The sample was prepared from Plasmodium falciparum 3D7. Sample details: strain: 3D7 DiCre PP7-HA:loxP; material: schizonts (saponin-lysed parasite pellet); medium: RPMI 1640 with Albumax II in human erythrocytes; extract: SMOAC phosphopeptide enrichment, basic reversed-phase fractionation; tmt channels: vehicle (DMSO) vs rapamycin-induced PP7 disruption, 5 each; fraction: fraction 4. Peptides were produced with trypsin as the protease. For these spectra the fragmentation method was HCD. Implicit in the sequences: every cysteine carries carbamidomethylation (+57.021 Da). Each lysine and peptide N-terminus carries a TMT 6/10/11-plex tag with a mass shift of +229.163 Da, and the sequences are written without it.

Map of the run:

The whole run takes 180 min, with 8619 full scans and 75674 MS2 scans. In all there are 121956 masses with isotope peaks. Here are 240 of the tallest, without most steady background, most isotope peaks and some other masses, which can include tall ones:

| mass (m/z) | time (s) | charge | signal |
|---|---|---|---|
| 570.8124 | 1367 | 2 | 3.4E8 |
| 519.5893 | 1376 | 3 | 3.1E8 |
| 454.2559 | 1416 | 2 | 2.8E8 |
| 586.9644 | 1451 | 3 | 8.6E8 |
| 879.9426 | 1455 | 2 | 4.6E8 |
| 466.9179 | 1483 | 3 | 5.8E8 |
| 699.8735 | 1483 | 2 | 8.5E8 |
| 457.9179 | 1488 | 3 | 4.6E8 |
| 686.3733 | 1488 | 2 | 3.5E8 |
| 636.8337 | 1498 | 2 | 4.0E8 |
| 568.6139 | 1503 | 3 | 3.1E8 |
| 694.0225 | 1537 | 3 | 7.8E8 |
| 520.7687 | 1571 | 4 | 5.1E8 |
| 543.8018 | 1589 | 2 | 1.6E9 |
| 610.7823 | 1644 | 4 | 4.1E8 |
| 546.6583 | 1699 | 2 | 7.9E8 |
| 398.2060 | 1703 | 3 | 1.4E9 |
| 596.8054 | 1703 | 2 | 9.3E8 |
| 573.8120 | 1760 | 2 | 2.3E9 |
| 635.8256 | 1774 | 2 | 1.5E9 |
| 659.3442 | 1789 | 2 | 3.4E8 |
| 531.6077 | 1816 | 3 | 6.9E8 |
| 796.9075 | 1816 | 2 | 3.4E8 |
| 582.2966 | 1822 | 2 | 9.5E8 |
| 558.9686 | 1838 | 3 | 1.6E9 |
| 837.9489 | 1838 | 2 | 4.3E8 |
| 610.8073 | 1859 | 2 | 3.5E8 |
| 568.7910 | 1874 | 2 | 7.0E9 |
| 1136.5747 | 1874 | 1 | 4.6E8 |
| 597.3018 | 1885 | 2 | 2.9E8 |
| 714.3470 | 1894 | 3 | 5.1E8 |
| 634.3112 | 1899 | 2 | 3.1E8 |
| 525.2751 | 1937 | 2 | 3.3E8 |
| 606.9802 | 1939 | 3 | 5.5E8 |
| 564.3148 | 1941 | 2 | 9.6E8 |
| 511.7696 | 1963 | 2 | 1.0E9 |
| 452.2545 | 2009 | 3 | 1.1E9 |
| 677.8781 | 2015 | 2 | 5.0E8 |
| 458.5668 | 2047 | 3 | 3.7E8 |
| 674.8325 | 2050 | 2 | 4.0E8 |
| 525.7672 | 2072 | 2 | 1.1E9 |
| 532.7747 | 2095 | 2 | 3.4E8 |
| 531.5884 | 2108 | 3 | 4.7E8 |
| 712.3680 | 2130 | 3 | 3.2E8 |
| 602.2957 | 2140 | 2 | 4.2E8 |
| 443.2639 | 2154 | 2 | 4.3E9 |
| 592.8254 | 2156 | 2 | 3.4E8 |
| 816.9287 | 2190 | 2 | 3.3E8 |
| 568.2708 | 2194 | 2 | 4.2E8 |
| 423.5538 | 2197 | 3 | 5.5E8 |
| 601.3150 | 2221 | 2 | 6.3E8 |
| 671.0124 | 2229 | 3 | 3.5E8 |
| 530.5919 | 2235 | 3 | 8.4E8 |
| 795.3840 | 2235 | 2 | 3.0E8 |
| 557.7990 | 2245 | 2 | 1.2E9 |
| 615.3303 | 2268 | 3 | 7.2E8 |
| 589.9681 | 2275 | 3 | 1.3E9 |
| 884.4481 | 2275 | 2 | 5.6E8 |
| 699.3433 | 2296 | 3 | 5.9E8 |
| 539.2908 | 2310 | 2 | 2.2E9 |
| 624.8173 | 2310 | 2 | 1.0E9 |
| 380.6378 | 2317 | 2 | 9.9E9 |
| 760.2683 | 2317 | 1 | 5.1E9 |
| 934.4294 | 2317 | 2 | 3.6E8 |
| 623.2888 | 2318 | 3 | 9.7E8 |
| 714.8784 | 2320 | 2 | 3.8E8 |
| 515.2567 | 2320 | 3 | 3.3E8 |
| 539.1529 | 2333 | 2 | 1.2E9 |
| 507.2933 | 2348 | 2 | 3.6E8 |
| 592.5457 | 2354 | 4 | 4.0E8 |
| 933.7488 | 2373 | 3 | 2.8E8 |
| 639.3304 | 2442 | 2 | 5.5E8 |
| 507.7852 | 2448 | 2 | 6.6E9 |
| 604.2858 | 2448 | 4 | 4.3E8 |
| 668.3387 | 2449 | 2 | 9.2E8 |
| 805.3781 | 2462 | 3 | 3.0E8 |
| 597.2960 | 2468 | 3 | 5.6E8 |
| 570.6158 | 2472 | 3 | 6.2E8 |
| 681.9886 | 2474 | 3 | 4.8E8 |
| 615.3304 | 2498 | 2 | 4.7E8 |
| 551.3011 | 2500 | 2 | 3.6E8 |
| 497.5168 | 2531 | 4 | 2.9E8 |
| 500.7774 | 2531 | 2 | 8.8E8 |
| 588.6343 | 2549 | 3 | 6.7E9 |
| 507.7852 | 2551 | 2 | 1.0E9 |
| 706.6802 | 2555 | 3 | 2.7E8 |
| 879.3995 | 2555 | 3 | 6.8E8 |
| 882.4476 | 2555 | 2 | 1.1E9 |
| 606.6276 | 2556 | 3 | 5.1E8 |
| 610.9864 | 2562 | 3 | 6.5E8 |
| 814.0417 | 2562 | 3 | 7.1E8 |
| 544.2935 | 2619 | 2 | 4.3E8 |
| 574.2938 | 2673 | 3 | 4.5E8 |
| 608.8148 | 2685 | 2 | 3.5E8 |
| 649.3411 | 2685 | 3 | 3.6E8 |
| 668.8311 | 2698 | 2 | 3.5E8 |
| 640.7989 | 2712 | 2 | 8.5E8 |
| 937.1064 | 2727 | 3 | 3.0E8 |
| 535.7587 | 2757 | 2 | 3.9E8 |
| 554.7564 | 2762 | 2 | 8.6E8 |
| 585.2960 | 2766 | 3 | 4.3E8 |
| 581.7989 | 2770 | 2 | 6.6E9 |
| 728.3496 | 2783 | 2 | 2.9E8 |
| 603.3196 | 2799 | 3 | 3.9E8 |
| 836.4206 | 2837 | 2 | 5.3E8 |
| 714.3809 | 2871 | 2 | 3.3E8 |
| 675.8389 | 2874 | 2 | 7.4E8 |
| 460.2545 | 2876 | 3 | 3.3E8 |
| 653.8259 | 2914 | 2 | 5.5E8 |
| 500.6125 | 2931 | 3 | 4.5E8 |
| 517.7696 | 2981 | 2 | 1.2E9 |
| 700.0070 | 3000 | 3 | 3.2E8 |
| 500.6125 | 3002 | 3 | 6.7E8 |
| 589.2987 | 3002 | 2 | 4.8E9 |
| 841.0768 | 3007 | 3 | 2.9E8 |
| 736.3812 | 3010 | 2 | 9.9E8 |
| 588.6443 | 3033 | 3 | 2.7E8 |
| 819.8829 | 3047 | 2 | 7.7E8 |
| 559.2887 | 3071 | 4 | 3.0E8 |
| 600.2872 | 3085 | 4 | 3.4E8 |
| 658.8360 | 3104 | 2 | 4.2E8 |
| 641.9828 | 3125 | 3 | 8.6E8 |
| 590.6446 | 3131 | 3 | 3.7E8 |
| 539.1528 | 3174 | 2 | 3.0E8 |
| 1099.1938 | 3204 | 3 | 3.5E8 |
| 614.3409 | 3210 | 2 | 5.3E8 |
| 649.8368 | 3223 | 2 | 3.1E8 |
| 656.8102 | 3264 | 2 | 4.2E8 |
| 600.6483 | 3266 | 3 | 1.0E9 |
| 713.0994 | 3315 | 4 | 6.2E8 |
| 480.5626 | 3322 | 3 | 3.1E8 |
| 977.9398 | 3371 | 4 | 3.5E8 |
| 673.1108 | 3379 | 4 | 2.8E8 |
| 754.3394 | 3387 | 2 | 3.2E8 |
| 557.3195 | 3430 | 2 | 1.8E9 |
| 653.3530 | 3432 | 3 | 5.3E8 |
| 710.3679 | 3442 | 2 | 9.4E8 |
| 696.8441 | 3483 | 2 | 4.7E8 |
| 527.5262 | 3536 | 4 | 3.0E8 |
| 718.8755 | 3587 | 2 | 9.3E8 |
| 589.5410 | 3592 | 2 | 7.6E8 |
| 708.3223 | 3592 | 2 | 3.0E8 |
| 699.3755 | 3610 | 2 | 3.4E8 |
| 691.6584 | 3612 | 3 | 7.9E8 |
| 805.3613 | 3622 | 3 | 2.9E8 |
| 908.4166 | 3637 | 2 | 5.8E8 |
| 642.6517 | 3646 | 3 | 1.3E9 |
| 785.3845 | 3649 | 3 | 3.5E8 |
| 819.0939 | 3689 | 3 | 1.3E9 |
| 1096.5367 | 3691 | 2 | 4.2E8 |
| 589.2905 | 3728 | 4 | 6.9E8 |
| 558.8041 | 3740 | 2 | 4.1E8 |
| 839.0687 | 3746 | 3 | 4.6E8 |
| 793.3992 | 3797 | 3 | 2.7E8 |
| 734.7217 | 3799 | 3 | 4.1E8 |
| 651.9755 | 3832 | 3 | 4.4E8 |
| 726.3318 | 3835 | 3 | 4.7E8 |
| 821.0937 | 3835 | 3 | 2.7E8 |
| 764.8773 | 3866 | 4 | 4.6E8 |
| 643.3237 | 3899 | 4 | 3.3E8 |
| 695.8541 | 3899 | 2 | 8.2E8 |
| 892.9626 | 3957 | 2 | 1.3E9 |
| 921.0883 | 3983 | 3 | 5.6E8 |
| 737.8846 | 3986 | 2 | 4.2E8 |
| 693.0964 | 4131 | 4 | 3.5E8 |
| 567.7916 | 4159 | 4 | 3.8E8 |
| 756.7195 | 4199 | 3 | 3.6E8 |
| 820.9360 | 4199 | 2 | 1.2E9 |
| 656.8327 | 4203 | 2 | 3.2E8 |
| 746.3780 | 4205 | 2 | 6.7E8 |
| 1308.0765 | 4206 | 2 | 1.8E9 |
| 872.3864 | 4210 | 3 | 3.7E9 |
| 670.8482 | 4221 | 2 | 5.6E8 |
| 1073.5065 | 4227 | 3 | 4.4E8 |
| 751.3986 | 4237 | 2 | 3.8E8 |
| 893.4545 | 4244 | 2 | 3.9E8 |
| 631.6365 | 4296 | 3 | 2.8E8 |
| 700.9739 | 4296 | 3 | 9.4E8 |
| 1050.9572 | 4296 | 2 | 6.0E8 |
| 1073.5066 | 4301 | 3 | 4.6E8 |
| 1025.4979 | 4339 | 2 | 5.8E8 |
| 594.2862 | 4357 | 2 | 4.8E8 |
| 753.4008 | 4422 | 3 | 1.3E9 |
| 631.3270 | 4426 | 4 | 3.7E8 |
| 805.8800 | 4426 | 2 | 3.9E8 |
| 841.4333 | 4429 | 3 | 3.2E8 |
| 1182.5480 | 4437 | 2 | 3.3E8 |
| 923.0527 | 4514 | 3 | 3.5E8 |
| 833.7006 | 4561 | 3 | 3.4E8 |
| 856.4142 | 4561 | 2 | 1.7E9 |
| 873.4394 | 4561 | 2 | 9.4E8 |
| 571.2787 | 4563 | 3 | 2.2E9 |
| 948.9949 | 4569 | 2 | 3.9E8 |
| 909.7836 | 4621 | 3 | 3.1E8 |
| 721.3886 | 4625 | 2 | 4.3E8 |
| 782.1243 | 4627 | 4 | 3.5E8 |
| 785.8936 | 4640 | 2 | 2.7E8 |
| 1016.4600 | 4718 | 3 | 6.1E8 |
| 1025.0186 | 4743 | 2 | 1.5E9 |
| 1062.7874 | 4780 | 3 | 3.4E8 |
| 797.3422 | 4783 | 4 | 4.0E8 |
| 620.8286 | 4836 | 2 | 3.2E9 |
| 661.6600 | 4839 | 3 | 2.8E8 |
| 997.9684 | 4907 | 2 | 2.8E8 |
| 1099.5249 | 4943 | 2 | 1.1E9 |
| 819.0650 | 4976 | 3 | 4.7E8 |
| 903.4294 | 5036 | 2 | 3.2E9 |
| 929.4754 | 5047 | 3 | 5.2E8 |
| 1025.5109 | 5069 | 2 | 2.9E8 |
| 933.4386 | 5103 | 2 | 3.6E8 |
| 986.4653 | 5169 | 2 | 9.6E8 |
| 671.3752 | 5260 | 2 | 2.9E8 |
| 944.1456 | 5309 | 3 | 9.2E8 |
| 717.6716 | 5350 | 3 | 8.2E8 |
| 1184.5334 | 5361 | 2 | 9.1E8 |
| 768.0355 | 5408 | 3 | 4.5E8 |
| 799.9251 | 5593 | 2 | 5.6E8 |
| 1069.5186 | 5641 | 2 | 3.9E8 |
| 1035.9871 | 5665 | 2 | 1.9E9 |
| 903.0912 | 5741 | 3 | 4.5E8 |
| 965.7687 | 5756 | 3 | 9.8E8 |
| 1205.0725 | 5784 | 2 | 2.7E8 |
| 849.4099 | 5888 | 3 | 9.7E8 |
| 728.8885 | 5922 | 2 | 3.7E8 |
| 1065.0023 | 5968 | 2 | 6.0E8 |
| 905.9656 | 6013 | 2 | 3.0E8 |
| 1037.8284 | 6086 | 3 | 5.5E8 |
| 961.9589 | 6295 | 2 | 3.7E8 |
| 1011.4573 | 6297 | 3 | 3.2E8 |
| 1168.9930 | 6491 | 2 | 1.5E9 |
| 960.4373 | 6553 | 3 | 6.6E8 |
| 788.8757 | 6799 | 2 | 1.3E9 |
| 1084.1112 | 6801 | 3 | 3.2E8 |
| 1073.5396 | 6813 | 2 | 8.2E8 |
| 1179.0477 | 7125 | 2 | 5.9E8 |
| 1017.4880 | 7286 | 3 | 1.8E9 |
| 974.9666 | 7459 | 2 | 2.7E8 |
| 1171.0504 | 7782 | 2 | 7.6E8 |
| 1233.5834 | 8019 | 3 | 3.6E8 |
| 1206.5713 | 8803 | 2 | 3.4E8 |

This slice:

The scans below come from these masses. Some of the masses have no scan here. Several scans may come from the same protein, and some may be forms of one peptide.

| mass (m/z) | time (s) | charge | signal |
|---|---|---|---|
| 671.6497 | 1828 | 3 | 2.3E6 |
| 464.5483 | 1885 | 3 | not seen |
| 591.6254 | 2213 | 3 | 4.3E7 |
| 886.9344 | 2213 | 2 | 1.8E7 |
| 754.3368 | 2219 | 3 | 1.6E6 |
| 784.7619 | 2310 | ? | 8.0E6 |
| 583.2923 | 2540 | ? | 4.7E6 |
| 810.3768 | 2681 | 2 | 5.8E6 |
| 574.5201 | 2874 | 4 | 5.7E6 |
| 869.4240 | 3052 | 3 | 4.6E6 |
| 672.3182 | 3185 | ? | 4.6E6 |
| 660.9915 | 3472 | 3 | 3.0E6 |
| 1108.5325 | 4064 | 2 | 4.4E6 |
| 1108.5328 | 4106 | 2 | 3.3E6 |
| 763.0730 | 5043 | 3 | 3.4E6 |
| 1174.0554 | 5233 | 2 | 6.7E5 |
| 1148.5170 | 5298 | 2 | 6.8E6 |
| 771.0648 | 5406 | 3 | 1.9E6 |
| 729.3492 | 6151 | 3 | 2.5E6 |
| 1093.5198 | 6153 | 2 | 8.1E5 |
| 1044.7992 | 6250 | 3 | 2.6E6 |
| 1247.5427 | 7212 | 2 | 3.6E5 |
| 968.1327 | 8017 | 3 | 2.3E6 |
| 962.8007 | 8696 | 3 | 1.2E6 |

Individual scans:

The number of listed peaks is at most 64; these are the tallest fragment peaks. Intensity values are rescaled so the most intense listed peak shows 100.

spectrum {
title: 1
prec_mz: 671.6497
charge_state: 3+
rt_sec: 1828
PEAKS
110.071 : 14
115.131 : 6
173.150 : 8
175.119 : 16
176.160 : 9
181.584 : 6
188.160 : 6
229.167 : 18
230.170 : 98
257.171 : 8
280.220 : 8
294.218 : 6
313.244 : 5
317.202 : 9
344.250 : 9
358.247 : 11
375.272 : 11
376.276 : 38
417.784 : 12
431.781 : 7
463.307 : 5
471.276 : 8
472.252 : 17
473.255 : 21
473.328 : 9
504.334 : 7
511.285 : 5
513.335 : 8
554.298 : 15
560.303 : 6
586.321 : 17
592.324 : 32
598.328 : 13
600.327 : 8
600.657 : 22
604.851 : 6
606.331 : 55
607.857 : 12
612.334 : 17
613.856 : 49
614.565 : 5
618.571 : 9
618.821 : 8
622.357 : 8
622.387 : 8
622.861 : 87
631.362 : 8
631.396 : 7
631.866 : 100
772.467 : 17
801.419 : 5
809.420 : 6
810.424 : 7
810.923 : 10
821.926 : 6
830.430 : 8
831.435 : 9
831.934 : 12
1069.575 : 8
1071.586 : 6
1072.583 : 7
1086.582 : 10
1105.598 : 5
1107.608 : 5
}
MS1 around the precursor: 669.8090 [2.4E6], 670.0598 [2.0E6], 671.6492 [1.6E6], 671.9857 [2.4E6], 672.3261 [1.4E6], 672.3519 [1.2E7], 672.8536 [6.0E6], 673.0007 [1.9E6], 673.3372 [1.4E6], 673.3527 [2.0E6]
Proposed sequence: not identified

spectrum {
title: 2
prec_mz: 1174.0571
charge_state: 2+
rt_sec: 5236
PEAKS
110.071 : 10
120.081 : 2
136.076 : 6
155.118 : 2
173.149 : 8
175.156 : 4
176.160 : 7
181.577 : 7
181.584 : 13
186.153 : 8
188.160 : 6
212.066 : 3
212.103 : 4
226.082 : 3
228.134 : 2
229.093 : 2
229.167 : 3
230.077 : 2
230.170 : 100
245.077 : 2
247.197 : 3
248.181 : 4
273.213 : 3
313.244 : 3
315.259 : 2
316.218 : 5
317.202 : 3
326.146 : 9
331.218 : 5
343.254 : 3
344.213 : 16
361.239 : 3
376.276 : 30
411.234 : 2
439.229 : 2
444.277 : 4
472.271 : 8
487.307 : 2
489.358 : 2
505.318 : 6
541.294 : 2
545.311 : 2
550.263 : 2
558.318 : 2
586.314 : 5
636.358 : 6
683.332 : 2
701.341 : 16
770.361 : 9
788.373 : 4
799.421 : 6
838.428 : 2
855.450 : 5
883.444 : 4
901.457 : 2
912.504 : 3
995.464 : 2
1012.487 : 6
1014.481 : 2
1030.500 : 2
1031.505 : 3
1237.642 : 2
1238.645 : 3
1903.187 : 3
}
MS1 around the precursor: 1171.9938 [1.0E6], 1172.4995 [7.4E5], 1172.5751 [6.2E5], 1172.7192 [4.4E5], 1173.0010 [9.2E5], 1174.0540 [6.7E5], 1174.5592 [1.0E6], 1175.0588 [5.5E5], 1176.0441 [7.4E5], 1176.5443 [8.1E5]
Proposed sequence: NQNDS(ph)IEPNNIYMEK (99%)
Source protein: Serine/threonine protein kinase, putative (PF3D7_1356800, Q8IDD4)
Assignments: whole tag = 230.17, y1 = 376.28, b4 = 701.34, b1 = 344.21, int PNN = 326.15, b5-H3PO4 = 770.36, b2 = 472.27, y3 = 636.36, b7-H3PO4 = 1012.49, y2 = 505.32, y4 = 799.42, imm Y = 136.08, a1 = 316.22, b3 = 586.31, b6-H3PO4 = 883.44, a2 = 444.28, y8 M+1 = 1238.65, y5 = 912.50, y8 = 1237.64, y2-H2O = 487.31, a3 = 558.32, int PNNI = 439.23, b4-H2O = 683.33

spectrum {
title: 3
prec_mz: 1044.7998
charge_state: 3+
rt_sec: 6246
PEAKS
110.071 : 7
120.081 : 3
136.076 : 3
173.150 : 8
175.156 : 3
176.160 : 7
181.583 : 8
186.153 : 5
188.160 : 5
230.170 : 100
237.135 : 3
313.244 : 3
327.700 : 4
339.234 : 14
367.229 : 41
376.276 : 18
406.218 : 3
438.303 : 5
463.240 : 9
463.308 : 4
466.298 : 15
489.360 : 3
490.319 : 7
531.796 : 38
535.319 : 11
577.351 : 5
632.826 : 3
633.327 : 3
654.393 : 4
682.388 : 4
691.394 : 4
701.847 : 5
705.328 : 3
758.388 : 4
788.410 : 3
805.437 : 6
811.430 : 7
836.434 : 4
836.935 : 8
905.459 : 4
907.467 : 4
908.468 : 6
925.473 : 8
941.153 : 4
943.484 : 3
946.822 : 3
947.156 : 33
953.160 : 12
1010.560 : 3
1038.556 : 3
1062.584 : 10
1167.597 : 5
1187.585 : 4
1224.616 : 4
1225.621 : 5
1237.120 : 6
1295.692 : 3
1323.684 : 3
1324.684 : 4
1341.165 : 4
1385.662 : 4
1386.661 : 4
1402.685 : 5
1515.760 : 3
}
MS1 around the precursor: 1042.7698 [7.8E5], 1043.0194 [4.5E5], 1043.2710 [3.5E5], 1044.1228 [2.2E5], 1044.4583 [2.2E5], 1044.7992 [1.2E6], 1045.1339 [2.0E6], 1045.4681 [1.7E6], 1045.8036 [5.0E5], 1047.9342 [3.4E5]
Proposed sequence: HVS(ph)FENLEGVIS(ph)S(ph)SDTRNNSNK (80%); else HVS(ph)FENLEGVISS(ph)S(ph)DTRNNSNK (10%); else HVS(ph)FENLEGVIS(ph)SS(ph)DTRNNSNK (10%)
The peaks do not settle the modification site.
Source protein: Serine/threonine protein kinase, putative (PF3D7_1356800, Q8IDD4)
Assignments for the leading candidate: whole tag = 230.17, b1 = 367.23, y7++ = 531.80, y1 = 376.28, b2 = 466.30, a1 = 339.23, b3-H3PO4 = 535.32, y7 = 1062.58, b6-H3PO4++ = 463.24, b6-H3PO4 = 925.47, imm H = 110.07, b5-H3PO4 = 811.43, y2 = 490.32, y5 = 805.44, y3 = 577.35, b8-H3PO4 = 1167.60, b9-H3PO4 M+1 = 1225.62, a2 = 438.30, b4-H3PO4 = 682.39, b9-H3PO4 = 1224.62, y4 = 691.39, b10-H3PO4 M+1 = 1324.68, b7-H3PO4 = 1038.56, y9++ M+1 = 633.33, y5-NH3 = 788.41, b5-H3PO4++ = 406.22, y9++ = 632.83, b10-H3PO4 = 1323.68, imm F = 120.08

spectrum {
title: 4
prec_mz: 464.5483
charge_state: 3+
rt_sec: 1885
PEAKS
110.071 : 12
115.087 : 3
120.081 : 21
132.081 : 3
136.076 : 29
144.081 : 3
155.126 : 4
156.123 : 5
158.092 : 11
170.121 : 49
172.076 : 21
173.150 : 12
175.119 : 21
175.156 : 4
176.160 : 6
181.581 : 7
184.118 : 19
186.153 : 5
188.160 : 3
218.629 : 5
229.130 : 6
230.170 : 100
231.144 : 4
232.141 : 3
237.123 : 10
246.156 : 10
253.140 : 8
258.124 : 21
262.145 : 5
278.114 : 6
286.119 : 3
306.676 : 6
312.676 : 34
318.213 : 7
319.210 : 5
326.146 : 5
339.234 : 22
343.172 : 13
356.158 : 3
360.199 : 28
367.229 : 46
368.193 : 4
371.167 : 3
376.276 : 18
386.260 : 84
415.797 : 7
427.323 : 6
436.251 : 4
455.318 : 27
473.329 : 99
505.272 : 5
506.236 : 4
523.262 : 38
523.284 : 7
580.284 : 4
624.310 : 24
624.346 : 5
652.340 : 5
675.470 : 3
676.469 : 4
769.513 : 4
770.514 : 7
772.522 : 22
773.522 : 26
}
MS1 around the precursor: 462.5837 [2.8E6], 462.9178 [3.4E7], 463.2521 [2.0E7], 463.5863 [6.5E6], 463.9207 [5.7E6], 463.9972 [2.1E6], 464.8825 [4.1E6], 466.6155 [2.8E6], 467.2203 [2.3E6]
Proposed sequence: HS(ph)SFTYNAR (80%); else HSS(ph)FTYNAR (20%)
The peaks do not settle the modification site.
Source protein: Serine/threonine protein kinase, putative (PF3D7_1356800, Q8IDD4)
Assignments for the leading candidate: whole tag = 230.17, b1 = 367.23, y4 = 523.26, imm Y = 136.08, y3 = 360.20, y5 = 624.31, a1 = 339.23, y1 = 175.12, imm F = 120.08, b1++ = 184.12, y3-NH3 = 343.17, imm H = 110.07, y1-NH3 = 158.09, y2 = 246.16, b3-H3PO4 = 523.28, y2-NH3 = 229.13, b3-H3PO4++ = 262.15, b2-H3PO4++ = 218.63, a2 = 506.24, b2-H3PO4 = 436.25

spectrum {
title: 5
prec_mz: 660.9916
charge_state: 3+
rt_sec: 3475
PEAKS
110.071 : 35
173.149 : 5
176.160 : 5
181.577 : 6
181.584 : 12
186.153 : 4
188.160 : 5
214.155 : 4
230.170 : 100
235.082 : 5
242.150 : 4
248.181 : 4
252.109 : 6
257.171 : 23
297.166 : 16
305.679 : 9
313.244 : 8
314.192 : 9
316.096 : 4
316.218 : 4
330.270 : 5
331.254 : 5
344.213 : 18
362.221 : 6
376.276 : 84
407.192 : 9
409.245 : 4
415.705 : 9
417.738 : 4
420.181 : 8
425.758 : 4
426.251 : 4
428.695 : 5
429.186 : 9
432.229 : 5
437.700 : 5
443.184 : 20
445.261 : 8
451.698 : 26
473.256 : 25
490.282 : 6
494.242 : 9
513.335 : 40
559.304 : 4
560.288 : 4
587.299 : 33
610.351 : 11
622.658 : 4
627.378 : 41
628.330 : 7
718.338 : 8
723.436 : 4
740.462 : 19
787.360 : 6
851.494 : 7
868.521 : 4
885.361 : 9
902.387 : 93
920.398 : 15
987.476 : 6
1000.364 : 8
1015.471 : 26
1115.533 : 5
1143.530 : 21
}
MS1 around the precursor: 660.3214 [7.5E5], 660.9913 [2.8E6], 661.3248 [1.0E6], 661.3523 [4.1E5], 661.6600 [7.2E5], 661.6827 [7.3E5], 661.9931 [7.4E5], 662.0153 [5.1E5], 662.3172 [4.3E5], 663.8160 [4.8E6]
Proposed sequence: NENMS(ph)DIQINHK (99%)
Source protein: Serine/threonine protein kinase, putative (PF3D7_1356800, Q8IDD4)
Assignments: whole tag = 230.17, b6-H3PO4 = 902.39, y1 = 376.28, y3 = 627.38, y2 = 513.34, imm H = 110.07, b3 = 587.30, b7-H3PO4 = 1015.47, b2 = 473.26, y2++ = 257.17, b8-H3PO4 = 1143.53, y4 = 740.46, b1 = 344.21, y3-NH3 = 610.35, y3++ = 314.19, y3-NH3++ = 305.68, a2 = 445.26, b4 = 718.34, b6 = 1000.36, y5-NH3 = 851.49, parent-H3PO4+++ = 628.33, int NH = 252.11, b5-H3PO4 = 787.36, y4-NH3++ = 362.22, a1 = 316.22, y5-NH3++ = 426.25, int IQ = 242.15, y4-NH3 = 723.44, a3 = 559.30, y5 = 868.52, int IQ-CO = 214.16

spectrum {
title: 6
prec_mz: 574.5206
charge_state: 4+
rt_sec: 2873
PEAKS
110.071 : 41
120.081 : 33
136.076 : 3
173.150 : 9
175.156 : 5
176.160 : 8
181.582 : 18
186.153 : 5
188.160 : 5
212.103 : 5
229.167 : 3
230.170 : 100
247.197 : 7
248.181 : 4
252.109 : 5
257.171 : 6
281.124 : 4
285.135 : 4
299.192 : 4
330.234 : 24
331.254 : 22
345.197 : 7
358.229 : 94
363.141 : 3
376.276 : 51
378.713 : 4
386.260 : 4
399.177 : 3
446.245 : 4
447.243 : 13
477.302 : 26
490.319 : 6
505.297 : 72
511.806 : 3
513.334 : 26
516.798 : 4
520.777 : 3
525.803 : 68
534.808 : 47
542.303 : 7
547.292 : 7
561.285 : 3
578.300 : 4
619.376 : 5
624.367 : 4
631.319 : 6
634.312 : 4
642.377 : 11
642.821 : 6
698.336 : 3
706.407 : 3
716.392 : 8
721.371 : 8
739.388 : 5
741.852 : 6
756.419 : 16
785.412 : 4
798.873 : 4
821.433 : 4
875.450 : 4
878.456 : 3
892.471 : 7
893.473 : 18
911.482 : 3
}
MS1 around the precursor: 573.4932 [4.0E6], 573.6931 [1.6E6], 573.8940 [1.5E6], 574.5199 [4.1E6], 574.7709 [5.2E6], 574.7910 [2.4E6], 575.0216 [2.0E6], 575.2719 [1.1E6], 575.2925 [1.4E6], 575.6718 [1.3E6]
Proposed sequence: QFPNS(ph)EENFHNEHK (99%)
Source protein: Serine/threonine protein kinase, putative (PF3D7_1356800, Q8IDD4)
Assignments: whole tag = 230.17, b1 = 358.23, b2 = 505.30, y1 = 376.28, imm H = 110.07, imm F = 120.08, a2 = 477.30, y2 = 513.33, a1 = 330.23, y5 = 893.47, y4 = 756.42, y5++ = 447.24, y3 = 642.38, b4 = 716.39, y2++ = 257.17, y4-NH3 = 739.39, int HN = 252.11, int PN = 212.10, y3-H2O = 624.37, int FH = 285.14, b5-H3PO4 = 785.41, y4++ = 378.71, y6++ = 520.78, int NFH = 399.18

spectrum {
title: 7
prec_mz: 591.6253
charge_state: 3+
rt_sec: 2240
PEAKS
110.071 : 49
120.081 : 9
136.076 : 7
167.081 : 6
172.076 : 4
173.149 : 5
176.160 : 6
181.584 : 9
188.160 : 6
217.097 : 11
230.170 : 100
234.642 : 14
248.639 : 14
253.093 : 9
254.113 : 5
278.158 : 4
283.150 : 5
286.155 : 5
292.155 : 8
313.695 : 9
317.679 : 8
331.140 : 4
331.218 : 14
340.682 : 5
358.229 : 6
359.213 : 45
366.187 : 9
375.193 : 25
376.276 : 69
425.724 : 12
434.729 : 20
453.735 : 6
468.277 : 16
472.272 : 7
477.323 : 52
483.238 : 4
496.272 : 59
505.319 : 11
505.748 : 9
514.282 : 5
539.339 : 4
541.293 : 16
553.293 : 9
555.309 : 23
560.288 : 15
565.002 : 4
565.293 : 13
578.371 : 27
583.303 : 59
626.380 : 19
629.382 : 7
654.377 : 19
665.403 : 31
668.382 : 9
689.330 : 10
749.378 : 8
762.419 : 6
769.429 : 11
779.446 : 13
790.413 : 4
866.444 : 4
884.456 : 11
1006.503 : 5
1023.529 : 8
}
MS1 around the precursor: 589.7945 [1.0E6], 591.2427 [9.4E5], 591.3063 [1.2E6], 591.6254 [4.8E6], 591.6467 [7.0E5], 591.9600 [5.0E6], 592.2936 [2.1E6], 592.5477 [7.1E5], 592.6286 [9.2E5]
Proposed sequence: EHSPS(ph)FNSTTK (98%)
Source protein: Serine/threonine protein kinase, putative (PF3D7_1356800, Q8IDD4)
Assignments: whole tag = 230.17, y1 = 376.28, b3 = 583.30, b2 = 496.27, y2 = 477.32, imm H = 110.07, b1 = 359.21, y4 = 665.40, y3 = 578.37, b5-H3PO4++ = 375.19, a3 = 555.31, a2 = 468.28, b2++ = 248.64, a1 = 331.22, b3-H2O = 565.29, y5 = 779.45, b7-H3PO4++ = 505.75, imm F = 120.08, b5-H3PO4 = 749.38, b3++ = 292.16, y5-NH3 = 762.42, b3-H2O++ = 283.15, b4++ = 340.68

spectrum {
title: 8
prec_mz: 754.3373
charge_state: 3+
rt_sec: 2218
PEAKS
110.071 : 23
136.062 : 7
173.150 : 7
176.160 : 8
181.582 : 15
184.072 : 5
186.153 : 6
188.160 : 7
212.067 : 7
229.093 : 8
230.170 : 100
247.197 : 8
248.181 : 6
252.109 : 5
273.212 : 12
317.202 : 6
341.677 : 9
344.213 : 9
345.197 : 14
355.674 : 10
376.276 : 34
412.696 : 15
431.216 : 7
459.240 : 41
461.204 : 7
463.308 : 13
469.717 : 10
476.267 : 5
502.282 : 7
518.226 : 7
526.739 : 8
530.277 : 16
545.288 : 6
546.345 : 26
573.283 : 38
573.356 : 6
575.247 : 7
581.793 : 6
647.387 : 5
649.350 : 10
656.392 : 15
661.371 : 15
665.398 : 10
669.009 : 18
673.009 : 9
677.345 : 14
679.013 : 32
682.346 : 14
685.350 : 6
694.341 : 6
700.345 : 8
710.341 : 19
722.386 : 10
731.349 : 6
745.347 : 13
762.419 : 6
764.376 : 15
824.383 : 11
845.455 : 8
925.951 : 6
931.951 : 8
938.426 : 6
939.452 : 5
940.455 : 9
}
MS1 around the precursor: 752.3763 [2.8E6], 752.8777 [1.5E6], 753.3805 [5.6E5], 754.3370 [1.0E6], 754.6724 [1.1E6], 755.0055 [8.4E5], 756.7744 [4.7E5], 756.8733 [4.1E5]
Proposed sequence: DNAFSSSNRM(ox)T(ph)DM(ox)SK (45%); else DNAFSS(ph)SNRM(ox)TDM(ox)SK (25%); else DNAFSSS(ph)NRM(ox)TDM(ox)SK (25%)
The peaks do not settle the modification site.
Source protein: Serine/threonine protein kinase, putative (PF3D7_1356800, Q8IDD4)
Assignments for the leading candidate: whole tag = 230.17, b2 = 459.24, y1 = 376.28, y3-CH4SO = 546.35, b3 = 530.28, y4-CH4SO = 661.37, b5 = 764.38, b1 = 345.20, b4 = 677.35, y2 = 463.31, a4 = 649.35, a3 = 502.28, a1 = 317.20

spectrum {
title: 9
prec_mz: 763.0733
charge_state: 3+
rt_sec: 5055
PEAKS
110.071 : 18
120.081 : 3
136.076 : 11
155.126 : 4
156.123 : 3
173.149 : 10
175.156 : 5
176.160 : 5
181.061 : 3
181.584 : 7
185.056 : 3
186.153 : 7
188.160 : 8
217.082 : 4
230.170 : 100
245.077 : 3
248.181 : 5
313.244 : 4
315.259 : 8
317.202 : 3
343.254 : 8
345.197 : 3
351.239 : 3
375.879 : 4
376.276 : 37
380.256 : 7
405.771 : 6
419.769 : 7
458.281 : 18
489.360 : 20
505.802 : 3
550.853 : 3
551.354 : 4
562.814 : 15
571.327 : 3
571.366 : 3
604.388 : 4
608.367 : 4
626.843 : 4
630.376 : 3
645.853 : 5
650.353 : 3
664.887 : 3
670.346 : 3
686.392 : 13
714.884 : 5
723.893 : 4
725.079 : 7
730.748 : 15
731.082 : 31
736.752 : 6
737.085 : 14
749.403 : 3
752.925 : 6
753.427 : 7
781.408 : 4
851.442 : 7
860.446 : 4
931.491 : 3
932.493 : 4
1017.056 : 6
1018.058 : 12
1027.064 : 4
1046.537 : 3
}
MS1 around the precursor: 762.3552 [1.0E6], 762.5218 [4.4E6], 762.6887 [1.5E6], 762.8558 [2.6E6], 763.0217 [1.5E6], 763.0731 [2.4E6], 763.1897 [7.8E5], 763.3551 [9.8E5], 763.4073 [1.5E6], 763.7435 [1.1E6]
Proposed sequence: IDIDTKNS(ph)EEDLK (85%); else IDIDT(ph)KNSEEDLK (10%)
The peaks do not settle the modification site.
Source protein: Serine/threonine protein kinase, putative (PF3D7_1356800, Q8IDD4)
Assignments for the leading candidate: whole tag = 230.17, y1 = 376.28, y2 = 489.36, b2 = 458.28, b4 = 686.39, a1 = 315.26, b1 = 343.25, y3 = 604.39, y6-H3PO4 M+1 = 932.49, y6-H3PO4 = 931.49, b3 = 571.37

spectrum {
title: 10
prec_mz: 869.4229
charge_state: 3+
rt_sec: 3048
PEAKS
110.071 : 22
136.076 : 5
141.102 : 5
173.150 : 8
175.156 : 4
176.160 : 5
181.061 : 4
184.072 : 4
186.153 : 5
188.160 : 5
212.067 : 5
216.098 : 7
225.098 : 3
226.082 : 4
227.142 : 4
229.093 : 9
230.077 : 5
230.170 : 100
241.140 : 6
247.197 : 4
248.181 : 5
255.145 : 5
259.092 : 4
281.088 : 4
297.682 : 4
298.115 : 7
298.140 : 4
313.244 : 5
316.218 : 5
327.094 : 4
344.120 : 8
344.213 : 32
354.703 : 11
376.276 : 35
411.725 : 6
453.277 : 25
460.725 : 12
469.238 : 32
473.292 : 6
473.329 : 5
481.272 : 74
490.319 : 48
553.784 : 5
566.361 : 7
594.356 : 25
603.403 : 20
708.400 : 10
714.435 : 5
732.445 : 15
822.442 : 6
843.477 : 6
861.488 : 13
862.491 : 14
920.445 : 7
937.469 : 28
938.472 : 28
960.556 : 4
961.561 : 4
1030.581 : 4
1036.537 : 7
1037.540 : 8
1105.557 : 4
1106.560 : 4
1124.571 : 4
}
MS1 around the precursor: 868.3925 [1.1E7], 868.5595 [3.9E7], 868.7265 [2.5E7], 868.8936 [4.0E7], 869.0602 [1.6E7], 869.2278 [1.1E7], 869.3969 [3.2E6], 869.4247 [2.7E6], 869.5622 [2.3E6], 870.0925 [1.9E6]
Proposed sequence: NHINNDVS(ph)QNNSVEEINK (55%); else NHINNDVSQNNS(ph)VEEINK (45%)
The peaks do not settle the modification site.
Source protein: Serine/threonine protein kinase, putative (PF3D7_1356800, Q8IDD4)
Assignments for the leading candidate: whole tag = 230.17, b2 = 481.27, y2 = 490.32, y1 = 376.28, b1 = 344.21, b6++ = 469.24, b6 M+1 = 938.47, b6 = 937.47, b3 = 594.36, a2 = 453.28, imm H = 110.07, y3 = 603.40, y4 = 732.45, y5 M+1 = 862.49, y5 = 861.49, b6-NH3++ = 460.73, b4++ = 354.70, b4 = 708.40, int NN = 229.09, int NND = 344.12, b7 M+1 = 1037.54, a3 = 566.36, b7 = 1036.54, b6-NH3 = 920.45, b5++ = 411.73, y2-NH3 = 473.29, b5 = 822.44, b2++ = 241.14, y5-H2O = 843.48, y4-H2O = 714.44, a1 = 316.22, int ND = 230.08, b8-H3PO4 M+1 = 1106.56, y6 M+1 = 961.56, y6 = 960.56, b8-H3PO4 = 1105.56, b3++ = 297.68, int EE = 259.09

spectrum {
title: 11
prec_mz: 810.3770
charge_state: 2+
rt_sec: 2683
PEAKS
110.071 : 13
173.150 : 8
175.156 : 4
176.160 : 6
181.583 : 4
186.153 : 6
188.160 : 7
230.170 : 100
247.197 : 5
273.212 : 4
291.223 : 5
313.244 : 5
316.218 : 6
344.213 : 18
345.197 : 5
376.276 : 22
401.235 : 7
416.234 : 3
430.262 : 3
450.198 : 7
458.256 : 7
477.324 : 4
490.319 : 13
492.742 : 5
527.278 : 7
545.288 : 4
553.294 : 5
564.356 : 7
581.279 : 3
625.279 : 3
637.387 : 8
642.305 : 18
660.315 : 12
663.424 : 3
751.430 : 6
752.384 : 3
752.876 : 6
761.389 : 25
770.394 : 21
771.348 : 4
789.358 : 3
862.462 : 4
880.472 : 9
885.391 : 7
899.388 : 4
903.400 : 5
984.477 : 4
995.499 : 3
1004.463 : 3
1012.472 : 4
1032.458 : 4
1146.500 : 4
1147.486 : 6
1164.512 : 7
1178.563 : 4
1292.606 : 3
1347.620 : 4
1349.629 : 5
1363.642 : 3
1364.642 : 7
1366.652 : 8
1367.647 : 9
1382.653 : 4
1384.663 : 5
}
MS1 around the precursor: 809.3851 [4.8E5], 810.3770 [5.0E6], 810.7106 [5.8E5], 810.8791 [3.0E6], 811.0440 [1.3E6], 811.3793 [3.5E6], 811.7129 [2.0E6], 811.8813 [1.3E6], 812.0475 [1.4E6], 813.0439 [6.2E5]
Proposed sequence: NGGS(ph)DENFNK (99%)
Source protein: Serine/threonine protein kinase, putative (PF3D7_1356800, Q8IDD4)
Assignments: whole tag = 230.17, parent-H3PO4++ = 761.39, y1 = 376.28, b5-H3PO4 = 642.31, b1 = 344.21, y2 = 490.32, y5 = 880.47, y3 = 637.39, b7-H3PO4 = 885.39, b3 = 458.26, b2 = 401.24, b4-H3PO4 = 527.28, a1 = 316.22, y4 = 751.43, y5-H2O = 862.46, b6-H3PO4 = 771.35, b9-H3PO4 = 1146.50, y9-H3PO4 = 1178.56, b8-H3PO4 = 1032.46, y6 = 995.50, a3 = 430.26

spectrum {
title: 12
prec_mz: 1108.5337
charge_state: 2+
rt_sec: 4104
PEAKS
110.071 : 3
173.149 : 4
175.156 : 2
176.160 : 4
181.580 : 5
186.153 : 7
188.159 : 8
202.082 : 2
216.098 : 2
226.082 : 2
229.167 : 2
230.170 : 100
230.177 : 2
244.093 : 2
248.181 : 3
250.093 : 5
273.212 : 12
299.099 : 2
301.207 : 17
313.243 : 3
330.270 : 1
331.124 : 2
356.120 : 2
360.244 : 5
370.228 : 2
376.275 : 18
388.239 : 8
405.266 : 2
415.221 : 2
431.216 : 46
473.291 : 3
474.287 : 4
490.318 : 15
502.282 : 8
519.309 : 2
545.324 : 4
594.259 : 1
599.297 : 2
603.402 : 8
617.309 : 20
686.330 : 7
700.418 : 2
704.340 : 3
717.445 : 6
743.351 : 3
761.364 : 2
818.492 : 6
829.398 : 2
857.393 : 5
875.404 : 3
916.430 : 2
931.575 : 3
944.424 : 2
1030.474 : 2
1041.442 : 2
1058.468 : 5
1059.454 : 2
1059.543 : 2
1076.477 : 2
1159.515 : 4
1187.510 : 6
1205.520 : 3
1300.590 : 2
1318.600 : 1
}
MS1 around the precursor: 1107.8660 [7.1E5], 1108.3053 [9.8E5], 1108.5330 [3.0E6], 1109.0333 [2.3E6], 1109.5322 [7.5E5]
Proposed sequence: ASNDSGNS(ph)NELTNLNK (98%)
Source protein: Serine/threonine protein kinase, putative (PF3D7_1356800, Q8IDD4)
Assignments: whole tag = 230.17, b4 = 617.31, y1 = 376.28, b1 = 301.21, y2 = 490.32, a1 = 273.21, b3 = 502.28, b2 = 388.24, y3 = 603.40, b5-H2O = 686.33, y4 = 717.45, y5 = 818.49, b10-H3PO4 = 1187.51, b7-H2O = 857.39, a2 = 360.24, b9-H3PO4 = 1058.47, a3 = 474.29, y6 = 931.58, b7 = 875.40, b5 = 704.34, y2-NH3 = 473.29, b6-H2O = 743.35, int TN = 216.10, b8-H3PO4 = 944.42, y4-NH3 = 700.42, int SN = 202.08, b11-H3PO4 = 1300.59, int NE-H2O = 226.08, b4-H2O = 599.30, parent-H3PO4++ = 1059.54, int NE = 244.09, b2-H2O = 370.23, b6 = 761.36

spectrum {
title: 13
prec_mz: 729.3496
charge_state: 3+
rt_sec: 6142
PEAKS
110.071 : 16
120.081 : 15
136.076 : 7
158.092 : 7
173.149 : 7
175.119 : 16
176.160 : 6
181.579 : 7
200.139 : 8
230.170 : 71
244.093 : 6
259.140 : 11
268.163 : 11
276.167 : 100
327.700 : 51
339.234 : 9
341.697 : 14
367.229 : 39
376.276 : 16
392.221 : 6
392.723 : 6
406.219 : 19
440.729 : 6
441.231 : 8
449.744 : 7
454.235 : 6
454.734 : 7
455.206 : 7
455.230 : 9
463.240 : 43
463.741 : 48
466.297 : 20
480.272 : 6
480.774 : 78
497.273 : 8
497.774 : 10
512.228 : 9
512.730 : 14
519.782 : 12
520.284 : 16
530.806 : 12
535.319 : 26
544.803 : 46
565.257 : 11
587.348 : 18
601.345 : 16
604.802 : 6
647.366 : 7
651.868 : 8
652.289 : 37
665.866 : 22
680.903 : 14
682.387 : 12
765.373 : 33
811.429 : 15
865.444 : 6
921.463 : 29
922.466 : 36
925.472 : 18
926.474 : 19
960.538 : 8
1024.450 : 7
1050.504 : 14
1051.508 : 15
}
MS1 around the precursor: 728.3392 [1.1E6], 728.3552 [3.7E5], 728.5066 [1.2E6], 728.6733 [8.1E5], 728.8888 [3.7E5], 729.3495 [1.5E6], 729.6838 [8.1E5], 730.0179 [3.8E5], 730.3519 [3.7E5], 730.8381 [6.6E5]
Proposed sequence: HVS(ph)FENLEGVISSSDTR (99%)
Source protein: Serine/threonine protein kinase, putative (PF3D7_1356800, Q8IDD4)
Assignments: y2 = 276.17, whole tag = 230.17, b6-H3PO4++ M+1 = 463.74, b6-H3PO4++ = 463.24, b1 = 367.23, y6 = 652.29, y7 = 765.37, y9 = 921.46, b3-H3PO4 = 535.32, b2 = 466.30, b5-H3PO4++ = 406.22, b6-H3PO4 M+1 = 926.47, b6-H3PO4 = 925.47, imm H = 110.07, y1 = 175.12, imm F = 120.08, y10 M+1 = 1051.51, b5-H3PO4 = 811.43, y10 = 1050.50, b4-H3PO4++ = 341.70, b4-H3PO4 = 682.39, b7-H3PO4++ = 519.78, b3-H3PO4++ = 268.16, y2-NH3 = 259.14, y5 = 565.26, a1 = 339.23, b6++ = 512.23, b5++ = 455.21, y1-NH3 = 158.09, int EN = 244.09

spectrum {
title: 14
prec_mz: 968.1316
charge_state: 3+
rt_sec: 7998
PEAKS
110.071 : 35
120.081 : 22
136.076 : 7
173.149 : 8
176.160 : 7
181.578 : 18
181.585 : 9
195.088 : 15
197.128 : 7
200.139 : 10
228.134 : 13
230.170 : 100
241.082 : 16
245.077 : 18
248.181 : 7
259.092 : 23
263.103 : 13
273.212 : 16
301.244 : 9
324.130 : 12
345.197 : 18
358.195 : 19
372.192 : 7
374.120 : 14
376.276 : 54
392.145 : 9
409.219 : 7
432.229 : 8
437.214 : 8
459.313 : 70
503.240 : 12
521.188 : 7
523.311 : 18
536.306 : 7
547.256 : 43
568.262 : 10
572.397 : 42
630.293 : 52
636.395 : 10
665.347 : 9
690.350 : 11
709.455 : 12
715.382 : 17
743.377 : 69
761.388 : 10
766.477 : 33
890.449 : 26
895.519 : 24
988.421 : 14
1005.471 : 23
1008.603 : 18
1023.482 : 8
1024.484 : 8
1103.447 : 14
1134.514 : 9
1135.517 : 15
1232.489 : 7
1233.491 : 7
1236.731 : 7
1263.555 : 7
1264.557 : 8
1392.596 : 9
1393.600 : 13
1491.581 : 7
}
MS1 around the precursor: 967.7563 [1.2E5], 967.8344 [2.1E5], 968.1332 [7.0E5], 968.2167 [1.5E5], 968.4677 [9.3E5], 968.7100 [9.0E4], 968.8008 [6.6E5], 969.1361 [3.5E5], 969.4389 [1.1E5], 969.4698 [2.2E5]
Proposed sequence: DSDT(ph)IFDEEELNIIEGHIM(ox)K (99%)
Source protein: Serine/threonine protein kinase, putative (PF3D7_1356800, Q8IDD4)
Assignments: whole tag = 230.17, y2-CH4SO = 459.31, b5-H3PO4 = 743.38, y1 = 376.28, b4-H3PO4 = 630.29, b3 = 547.26, y3-CH4SO = 572.40, imm H = 110.07, y5-CH4SO = 766.48, b6-H3PO4 = 890.45, y6-CH4SO = 895.52, b7-H3PO4 = 1005.47, imm F = 120.08, y7-CH4SO = 1008.60, b1 = 345.20, y2 = 523.31, int DEE = 374.12, b6 = 988.42, b7 = 1103.45, b10-H3PO4 M+1 = 1393.60, int EGH = 324.13, y4-CH4SO = 709.46, y3 = 636.40, b8-H3PO4 = 1134.51, b10-H3PO4 = 1392.60, int FDE = 392.15, b2 = 432.23, b9-H3PO4 M+1 = 1264.56, int IEGH = 437.21, b9-H3PO4 = 1263.56, b8 M+1 = 1233.49, b8 = 1232.49, int FDEE = 521.19

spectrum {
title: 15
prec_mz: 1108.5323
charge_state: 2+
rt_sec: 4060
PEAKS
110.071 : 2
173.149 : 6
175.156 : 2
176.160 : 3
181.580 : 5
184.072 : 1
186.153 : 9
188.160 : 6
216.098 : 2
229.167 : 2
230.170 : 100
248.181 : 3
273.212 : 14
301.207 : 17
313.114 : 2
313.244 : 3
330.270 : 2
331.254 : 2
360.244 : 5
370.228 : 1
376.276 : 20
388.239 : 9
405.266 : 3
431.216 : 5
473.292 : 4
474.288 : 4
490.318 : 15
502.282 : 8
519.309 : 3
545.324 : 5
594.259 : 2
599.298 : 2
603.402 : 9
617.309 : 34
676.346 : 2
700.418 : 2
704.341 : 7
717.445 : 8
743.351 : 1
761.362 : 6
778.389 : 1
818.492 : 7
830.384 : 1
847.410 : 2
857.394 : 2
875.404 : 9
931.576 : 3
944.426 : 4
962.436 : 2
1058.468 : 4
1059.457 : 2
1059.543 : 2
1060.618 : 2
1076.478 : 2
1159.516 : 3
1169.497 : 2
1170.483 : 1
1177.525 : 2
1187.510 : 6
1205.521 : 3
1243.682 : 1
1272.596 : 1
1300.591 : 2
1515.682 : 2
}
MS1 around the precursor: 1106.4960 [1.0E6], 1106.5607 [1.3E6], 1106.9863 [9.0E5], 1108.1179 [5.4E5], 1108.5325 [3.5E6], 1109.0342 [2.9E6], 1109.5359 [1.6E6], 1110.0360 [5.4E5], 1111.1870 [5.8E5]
Same precursor as scan 12. Recurring here: that scan's b6, b7, y1, y2, y3, y4, y5 and y6.
Proposed sequence: ASNDSGNS(ph)NELTNLNK (99%)
Source protein: Serine/threonine protein kinase, putative (PF3D7_1356800, Q8IDD4)
Assignments: whole tag = 230.17, b4 = 617.31, y1 = 376.28, b1 = 301.21, y2 = 490.32, a1 = 273.21, b2 = 388.24, b7 = 875.40, y3 = 603.40, y4 = 717.45, b3 = 502.28, y5 = 818.49, b5 = 704.34, b6 = 761.36, b10-H3PO4 = 1187.51, a2 = 360.24, b8-H3PO4 = 944.43, b9-H3PO4 = 1058.47, a3 = 474.29, y2-NH3 = 473.29, y6 = 931.58, a5 = 676.35, int TN = 216.10, y4-NH3 = 700.42, b11-H3PO4 = 1300.59, b4-H2O = 599.30, b7-H2O = 857.39, y7 = 1060.62, b13-H3PO4 = 1515.68, parent-H3PO4++ = 1059.54, a7 = 847.41, y9-H3PO4 = 1243.68, b6-H2O = 743.35, b2-H2O = 370.23

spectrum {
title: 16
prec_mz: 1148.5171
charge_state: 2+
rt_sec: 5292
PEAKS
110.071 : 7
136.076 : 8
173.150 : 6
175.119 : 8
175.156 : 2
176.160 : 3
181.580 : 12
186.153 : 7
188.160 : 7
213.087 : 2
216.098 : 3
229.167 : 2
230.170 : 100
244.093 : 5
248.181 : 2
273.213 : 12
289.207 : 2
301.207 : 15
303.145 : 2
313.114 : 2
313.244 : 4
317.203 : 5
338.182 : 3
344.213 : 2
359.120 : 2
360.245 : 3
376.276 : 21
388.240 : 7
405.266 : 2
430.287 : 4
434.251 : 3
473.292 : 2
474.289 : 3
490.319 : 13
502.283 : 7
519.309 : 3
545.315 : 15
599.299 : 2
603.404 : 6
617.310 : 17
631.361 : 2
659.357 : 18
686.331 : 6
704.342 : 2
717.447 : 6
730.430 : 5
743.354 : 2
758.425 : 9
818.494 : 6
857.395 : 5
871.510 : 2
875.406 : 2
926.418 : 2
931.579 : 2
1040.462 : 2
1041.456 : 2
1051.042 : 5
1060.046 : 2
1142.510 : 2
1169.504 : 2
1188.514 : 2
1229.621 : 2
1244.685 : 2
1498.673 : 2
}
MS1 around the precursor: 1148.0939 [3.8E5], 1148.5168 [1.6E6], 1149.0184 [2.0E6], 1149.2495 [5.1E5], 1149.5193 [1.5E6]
Against scan 12, the neutral mass is about 79.97 Da heavier. The peaks in common include that scan's b3, b4, y1, y2, y3, y4, y5 and y6.
Proposed sequence: ASNDS(ph)GNS(ph)NELTNLNK (99%)
Source protein: Serine/threonine protein kinase, putative (PF3D7_1356800, Q8IDD4)
Assignments: whole tag = 230.17, y1 = 376.28, b4 = 617.31, b1 = 301.21, y2 = 490.32, a1 = 273.21, b3 = 502.28, b2 = 388.24, y3 = 603.40, b5-H3PO4 = 686.33, y4 = 717.45, y5 = 818.49, b7-H3PO4 = 857.40, a2 = 360.25, a3 = 474.29, y6 = 931.58, b6-H3PO4 = 743.35, y2-NH3 = 473.29, b4-H2O = 599.30

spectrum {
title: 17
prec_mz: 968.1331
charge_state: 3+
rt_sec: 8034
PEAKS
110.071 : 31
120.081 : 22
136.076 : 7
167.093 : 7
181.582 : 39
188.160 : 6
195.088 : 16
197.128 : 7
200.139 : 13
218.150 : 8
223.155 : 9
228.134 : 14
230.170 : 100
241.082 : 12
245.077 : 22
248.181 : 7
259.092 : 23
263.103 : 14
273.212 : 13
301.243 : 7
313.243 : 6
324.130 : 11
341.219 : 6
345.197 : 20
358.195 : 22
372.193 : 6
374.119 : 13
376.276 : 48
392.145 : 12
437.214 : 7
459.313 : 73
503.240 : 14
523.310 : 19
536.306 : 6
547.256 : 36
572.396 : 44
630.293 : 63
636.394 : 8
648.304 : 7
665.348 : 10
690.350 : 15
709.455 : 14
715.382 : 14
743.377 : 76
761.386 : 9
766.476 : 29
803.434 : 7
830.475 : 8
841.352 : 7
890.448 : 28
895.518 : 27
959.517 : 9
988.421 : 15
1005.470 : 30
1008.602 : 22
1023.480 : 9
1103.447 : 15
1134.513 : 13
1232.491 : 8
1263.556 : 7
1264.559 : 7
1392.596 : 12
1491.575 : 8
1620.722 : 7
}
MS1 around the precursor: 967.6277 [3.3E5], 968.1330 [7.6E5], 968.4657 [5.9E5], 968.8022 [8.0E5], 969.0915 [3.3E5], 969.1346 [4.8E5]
The same precursor as scan 14. The peaks in common include that scan's b1, b3, b6, b7, b8, y1, y2 and y3.
Proposed sequence: DSDT(ph)IFDEEELNIIEGHIM(ox)K (99%)
Source protein: Serine/threonine protein kinase, putative (PF3D7_1356800, Q8IDD4)
Assignments: whole tag = 230.17, b5-H3PO4 = 743.38, y2-CH4SO = 459.31, b4-H3PO4 = 630.29, y1 = 376.28, y3-CH4SO = 572.40, b3 = 547.26, imm H = 110.07, b7-H3PO4 = 1005.47, y5-CH4SO = 766.48, b6-H3PO4 = 890.45, y6-CH4SO = 895.52, y7-CH4SO = 1008.60, imm F = 120.08, b1 = 345.20, y2 = 523.31, b6 = 988.42, b7 = 1103.45, y4-CH4SO = 709.46, int DEE = 374.12, b8-H3PO4 = 1134.51, b10-H3PO4 = 1392.60, int FDE = 392.15, int EGH = 324.13, y6 = 959.52, y3 = 636.39, y5 = 830.48, b8 = 1232.49, int IEGH = 437.21, b9-H3PO4 M+1 = 1264.56, b9-H3PO4 = 1263.56, b5 = 841.35, int LNI = 341.22

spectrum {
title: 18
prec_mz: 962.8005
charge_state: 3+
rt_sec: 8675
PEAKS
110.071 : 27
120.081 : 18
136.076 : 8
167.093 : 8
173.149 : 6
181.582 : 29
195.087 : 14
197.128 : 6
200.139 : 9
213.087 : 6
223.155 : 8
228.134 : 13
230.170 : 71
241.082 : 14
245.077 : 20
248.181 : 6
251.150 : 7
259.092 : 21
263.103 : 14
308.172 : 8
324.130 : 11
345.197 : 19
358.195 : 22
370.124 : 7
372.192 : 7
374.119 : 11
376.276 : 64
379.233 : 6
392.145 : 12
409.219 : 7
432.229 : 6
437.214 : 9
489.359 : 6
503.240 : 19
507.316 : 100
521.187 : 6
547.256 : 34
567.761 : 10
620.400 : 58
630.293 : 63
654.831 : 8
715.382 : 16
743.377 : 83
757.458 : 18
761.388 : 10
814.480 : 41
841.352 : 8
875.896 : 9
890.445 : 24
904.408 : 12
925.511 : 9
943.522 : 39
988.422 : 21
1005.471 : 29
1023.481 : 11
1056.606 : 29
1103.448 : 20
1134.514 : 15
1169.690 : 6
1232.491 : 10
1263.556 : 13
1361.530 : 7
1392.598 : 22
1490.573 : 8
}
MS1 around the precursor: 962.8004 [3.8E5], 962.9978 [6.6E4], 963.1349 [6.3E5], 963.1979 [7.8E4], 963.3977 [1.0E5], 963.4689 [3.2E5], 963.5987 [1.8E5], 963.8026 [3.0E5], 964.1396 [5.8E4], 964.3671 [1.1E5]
Compared with scan 14, the neutral mass is about 15.99 Da lighter. Recurring here: that scan's b1, b2, b3, b6, b7, b8 and y1. Shifted by that mass: scan 14's y2 to 507.32, y3 to 620.40.
Proposed sequence: DSDT(ph)IFDEEELNIIEGHIMK (99%)
Source protein: Serine/threonine protein kinase, putative (PF3D7_1356800, Q8IDD4)
Assignments: y2 = 507.32, b5-H3PO4 = 743.38, whole tag = 230.17, y1 = 376.28, b4-H3PO4 = 630.29, y3 = 620.40, y5 = 814.48, y6 = 943.52, b3 = 547.26, y7 = 1056.61, b7-H3PO4 = 1005.47, imm H = 110.07, b6-H3PO4 = 890.45, b10-H3PO4 = 1392.60, b6 = 988.42, int EE = 259.09, int DE = 245.08, b7 = 1103.45, b1 = 345.20, y4 = 757.46, imm F = 120.08, b8-H3PO4 = 1134.51, int FD = 263.10, int GH = 195.09, int EE-H2O = 241.08, int LN = 228.13, b9-H3PO4 = 1263.56, int FDE = 392.15, int EGH = 324.13, int DEE = 374.12, b8 = 1232.49, int LN-CO = 200.14, int IEGH = 437.21, y6-H2O = 925.51, int HI-CO = 223.16, int GH-CO = 167.09, b5 = 841.35, int GHI = 308.17, b10 = 1490.57, b9 = 1361.53, int HI = 251.15, y8 = 1169.69, b2 = 432.23, int FDEE = 521.19, y4++ = 379.23

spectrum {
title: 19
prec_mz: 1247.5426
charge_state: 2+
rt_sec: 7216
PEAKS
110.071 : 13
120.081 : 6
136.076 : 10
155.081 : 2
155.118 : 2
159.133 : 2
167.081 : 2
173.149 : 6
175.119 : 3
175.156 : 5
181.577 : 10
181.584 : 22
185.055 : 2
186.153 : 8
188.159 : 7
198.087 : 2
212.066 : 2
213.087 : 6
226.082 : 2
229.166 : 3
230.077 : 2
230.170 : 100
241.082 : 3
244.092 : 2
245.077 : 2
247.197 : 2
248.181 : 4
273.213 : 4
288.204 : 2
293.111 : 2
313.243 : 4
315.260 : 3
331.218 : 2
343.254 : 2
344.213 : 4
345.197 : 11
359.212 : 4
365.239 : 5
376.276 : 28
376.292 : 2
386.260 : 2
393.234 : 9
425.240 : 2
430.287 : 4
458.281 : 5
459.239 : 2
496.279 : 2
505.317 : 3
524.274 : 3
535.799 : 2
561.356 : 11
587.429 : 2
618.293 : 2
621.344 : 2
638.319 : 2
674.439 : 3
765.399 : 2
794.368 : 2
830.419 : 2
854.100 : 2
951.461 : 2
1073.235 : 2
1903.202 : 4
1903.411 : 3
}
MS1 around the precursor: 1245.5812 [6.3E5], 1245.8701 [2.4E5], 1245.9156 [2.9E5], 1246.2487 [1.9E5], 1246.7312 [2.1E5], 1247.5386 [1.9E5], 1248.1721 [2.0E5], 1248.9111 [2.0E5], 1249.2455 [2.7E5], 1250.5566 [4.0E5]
Proposed sequence: YMNS(ph)SNS(ph)DNGDFVIGQK (55%); else YMNSS(ph)NS(ph)DNGDFVIGQK (35%)
The peaks do not settle the modification site.
Source protein: Serine/threonine protein kinase, putative (PF3D7_1356800, Q8IDD4)
Assignments for the leading candidate: whole tag = 230.17, y1 = 376.28, y3 = 561.36, imm Y = 136.08, b1 = 393.23, imm F = 120.08, a1 = 365.24, y4 = 674.44, b2 = 524.27, b3 = 638.32, b5-H3PO4 = 794.37, a2 = 496.28

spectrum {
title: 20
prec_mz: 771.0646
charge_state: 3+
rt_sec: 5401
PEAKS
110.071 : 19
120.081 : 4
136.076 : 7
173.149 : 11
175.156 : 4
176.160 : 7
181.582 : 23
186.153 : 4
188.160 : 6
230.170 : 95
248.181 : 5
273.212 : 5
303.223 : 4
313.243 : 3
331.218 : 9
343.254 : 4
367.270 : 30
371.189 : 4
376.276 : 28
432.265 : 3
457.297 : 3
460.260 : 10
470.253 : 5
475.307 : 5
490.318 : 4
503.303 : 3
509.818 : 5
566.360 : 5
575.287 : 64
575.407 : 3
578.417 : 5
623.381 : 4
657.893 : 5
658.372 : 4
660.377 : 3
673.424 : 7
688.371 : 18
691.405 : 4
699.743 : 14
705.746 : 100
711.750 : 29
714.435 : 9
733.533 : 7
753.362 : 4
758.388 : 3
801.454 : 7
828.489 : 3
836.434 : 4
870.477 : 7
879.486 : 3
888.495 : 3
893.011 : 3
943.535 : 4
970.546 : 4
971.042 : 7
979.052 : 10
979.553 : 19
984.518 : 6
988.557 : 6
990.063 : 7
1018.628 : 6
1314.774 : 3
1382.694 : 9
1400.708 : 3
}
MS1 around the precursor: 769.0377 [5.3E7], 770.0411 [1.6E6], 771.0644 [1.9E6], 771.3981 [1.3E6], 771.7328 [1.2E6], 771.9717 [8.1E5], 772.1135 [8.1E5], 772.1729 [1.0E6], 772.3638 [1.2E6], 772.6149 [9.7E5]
Proposed sequence: TEDIIS(ph)NIS(ph)TDKK (95%)
Source protein: Serine/threonine protein kinase, putative (PF3D7_1356800, Q8IDD4)
Assignments: whole tag = 230.17, b3 = 575.29, y2++ = 367.27, y1 = 376.28, b4 = 688.37, b2 = 460.26, b1 = 331.22, b5 = 801.45, b6-H3PO4 = 870.48, y2 = 733.53, y5-H3PO4 = 1018.63, b7-H3PO4 = 984.52, y5-H3PO4++ = 509.82, y4++ = 475.31, y6-H3PO4++ = 566.36, y7-H3PO4++ = 623.38, a1 = 303.22, a4 = 660.38, a2 = 432.27

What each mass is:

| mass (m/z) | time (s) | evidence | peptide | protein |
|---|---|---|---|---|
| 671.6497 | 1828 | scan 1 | not assigned | - |
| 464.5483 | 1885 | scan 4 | HS(ph)SFTYNAR (site uncertain) | Serine/threonine protein kinase, putative (Q8IDD4) |
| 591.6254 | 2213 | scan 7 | EHSPS(ph)FNSTTK | Serine/threonine protein kinase, putative (Q8IDD4) |
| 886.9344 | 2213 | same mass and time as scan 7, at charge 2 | EHSPS(ph)FNSTTK | Serine/threonine protein kinase, putative (Q8IDD4) |
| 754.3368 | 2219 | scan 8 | DNAFSSSNRM(ox)T(ph)DM(ox)SK (site uncertain) | Serine/threonine protein kinase, putative (Q8IDD4) |
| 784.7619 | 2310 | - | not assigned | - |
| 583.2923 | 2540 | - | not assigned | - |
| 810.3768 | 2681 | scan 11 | NGGS(ph)DENFNK | Serine/threonine protein kinase, putative (Q8IDD4) |
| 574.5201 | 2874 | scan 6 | QFPNS(ph)EENFHNEHK | Serine/threonine protein kinase, putative (Q8IDD4) |
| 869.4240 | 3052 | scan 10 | NHINNDVS(ph)QNNSVEEINK (site uncertain) | Serine/threonine protein kinase, putative (Q8IDD4) |
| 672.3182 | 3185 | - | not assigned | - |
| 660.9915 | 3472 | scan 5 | NENMS(ph)DIQINHK | Serine/threonine protein kinase, putative (Q8IDD4) |
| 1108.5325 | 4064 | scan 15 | ASNDSGNS(ph)NELTNLNK | Serine/threonine protein kinase, putative (Q8IDD4) |
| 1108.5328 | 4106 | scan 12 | ASNDSGNS(ph)NELTNLNK | Serine/threonine protein kinase, putative (Q8IDD4) |
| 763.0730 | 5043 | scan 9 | IDIDTKNS(ph)EEDLK (site uncertain) | Serine/threonine protein kinase, putative (Q8IDD4) |
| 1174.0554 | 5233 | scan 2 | NQNDS(ph)IEPNNIYMEK | Serine/threonine protein kinase, putative (Q8IDD4) |
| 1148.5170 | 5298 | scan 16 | ASNDS(ph)GNS(ph)NELTNLNK | Serine/threonine protein kinase, putative (Q8IDD4) |
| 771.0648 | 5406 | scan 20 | TEDIIS(ph)NIS(ph)TDKK | Serine/threonine protein kinase, putative (Q8IDD4) |
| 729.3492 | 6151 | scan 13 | HVS(ph)FENLEGVISSSDTR | Serine/threonine protein kinase, putative (Q8IDD4) |
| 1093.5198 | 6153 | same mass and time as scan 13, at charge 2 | HVS(ph)FENLEGVISSSDTR | Serine/threonine protein kinase, putative (Q8IDD4) |
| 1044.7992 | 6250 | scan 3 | HVS(ph)FENLEGVIS(ph)S(ph)SDTRNNSNK (site uncertain) | Serine/threonine protein kinase, putative (Q8IDD4) |
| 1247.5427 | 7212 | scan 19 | YMNS(ph)SNS(ph)DNGDFVIGQK (site uncertain) | Serine/threonine protein kinase, putative (Q8IDD4) |
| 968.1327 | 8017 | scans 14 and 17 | DSDT(ph)IFDEEELNIIEGHIM(ox)K | Serine/threonine protein kinase, putative (Q8IDD4) |
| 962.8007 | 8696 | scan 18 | DSDT(ph)IFDEEELNIIEGHIMK | Serine/threonine protein kinase, putative (Q8IDD4) |

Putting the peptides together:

- Scans 2, 3, 4, 5, 6, 7, 8, 9, 10, 11, 12, 13, 14, 15, 16, 17, 18, 19 and 20: 15 peptides of Serine/threonine protein kinase, putative (PF3D7_1356800, Q8IDD4). These scans cover residues 55-67, 682-695, 765-780, 1022-1036, 1807-1821, 1944-1956, 2002-2019, 2283-2292, 2489-2505, 2642-2653, 2689-2699, 2703-2711 and 3696-3737 of its 4044 residues.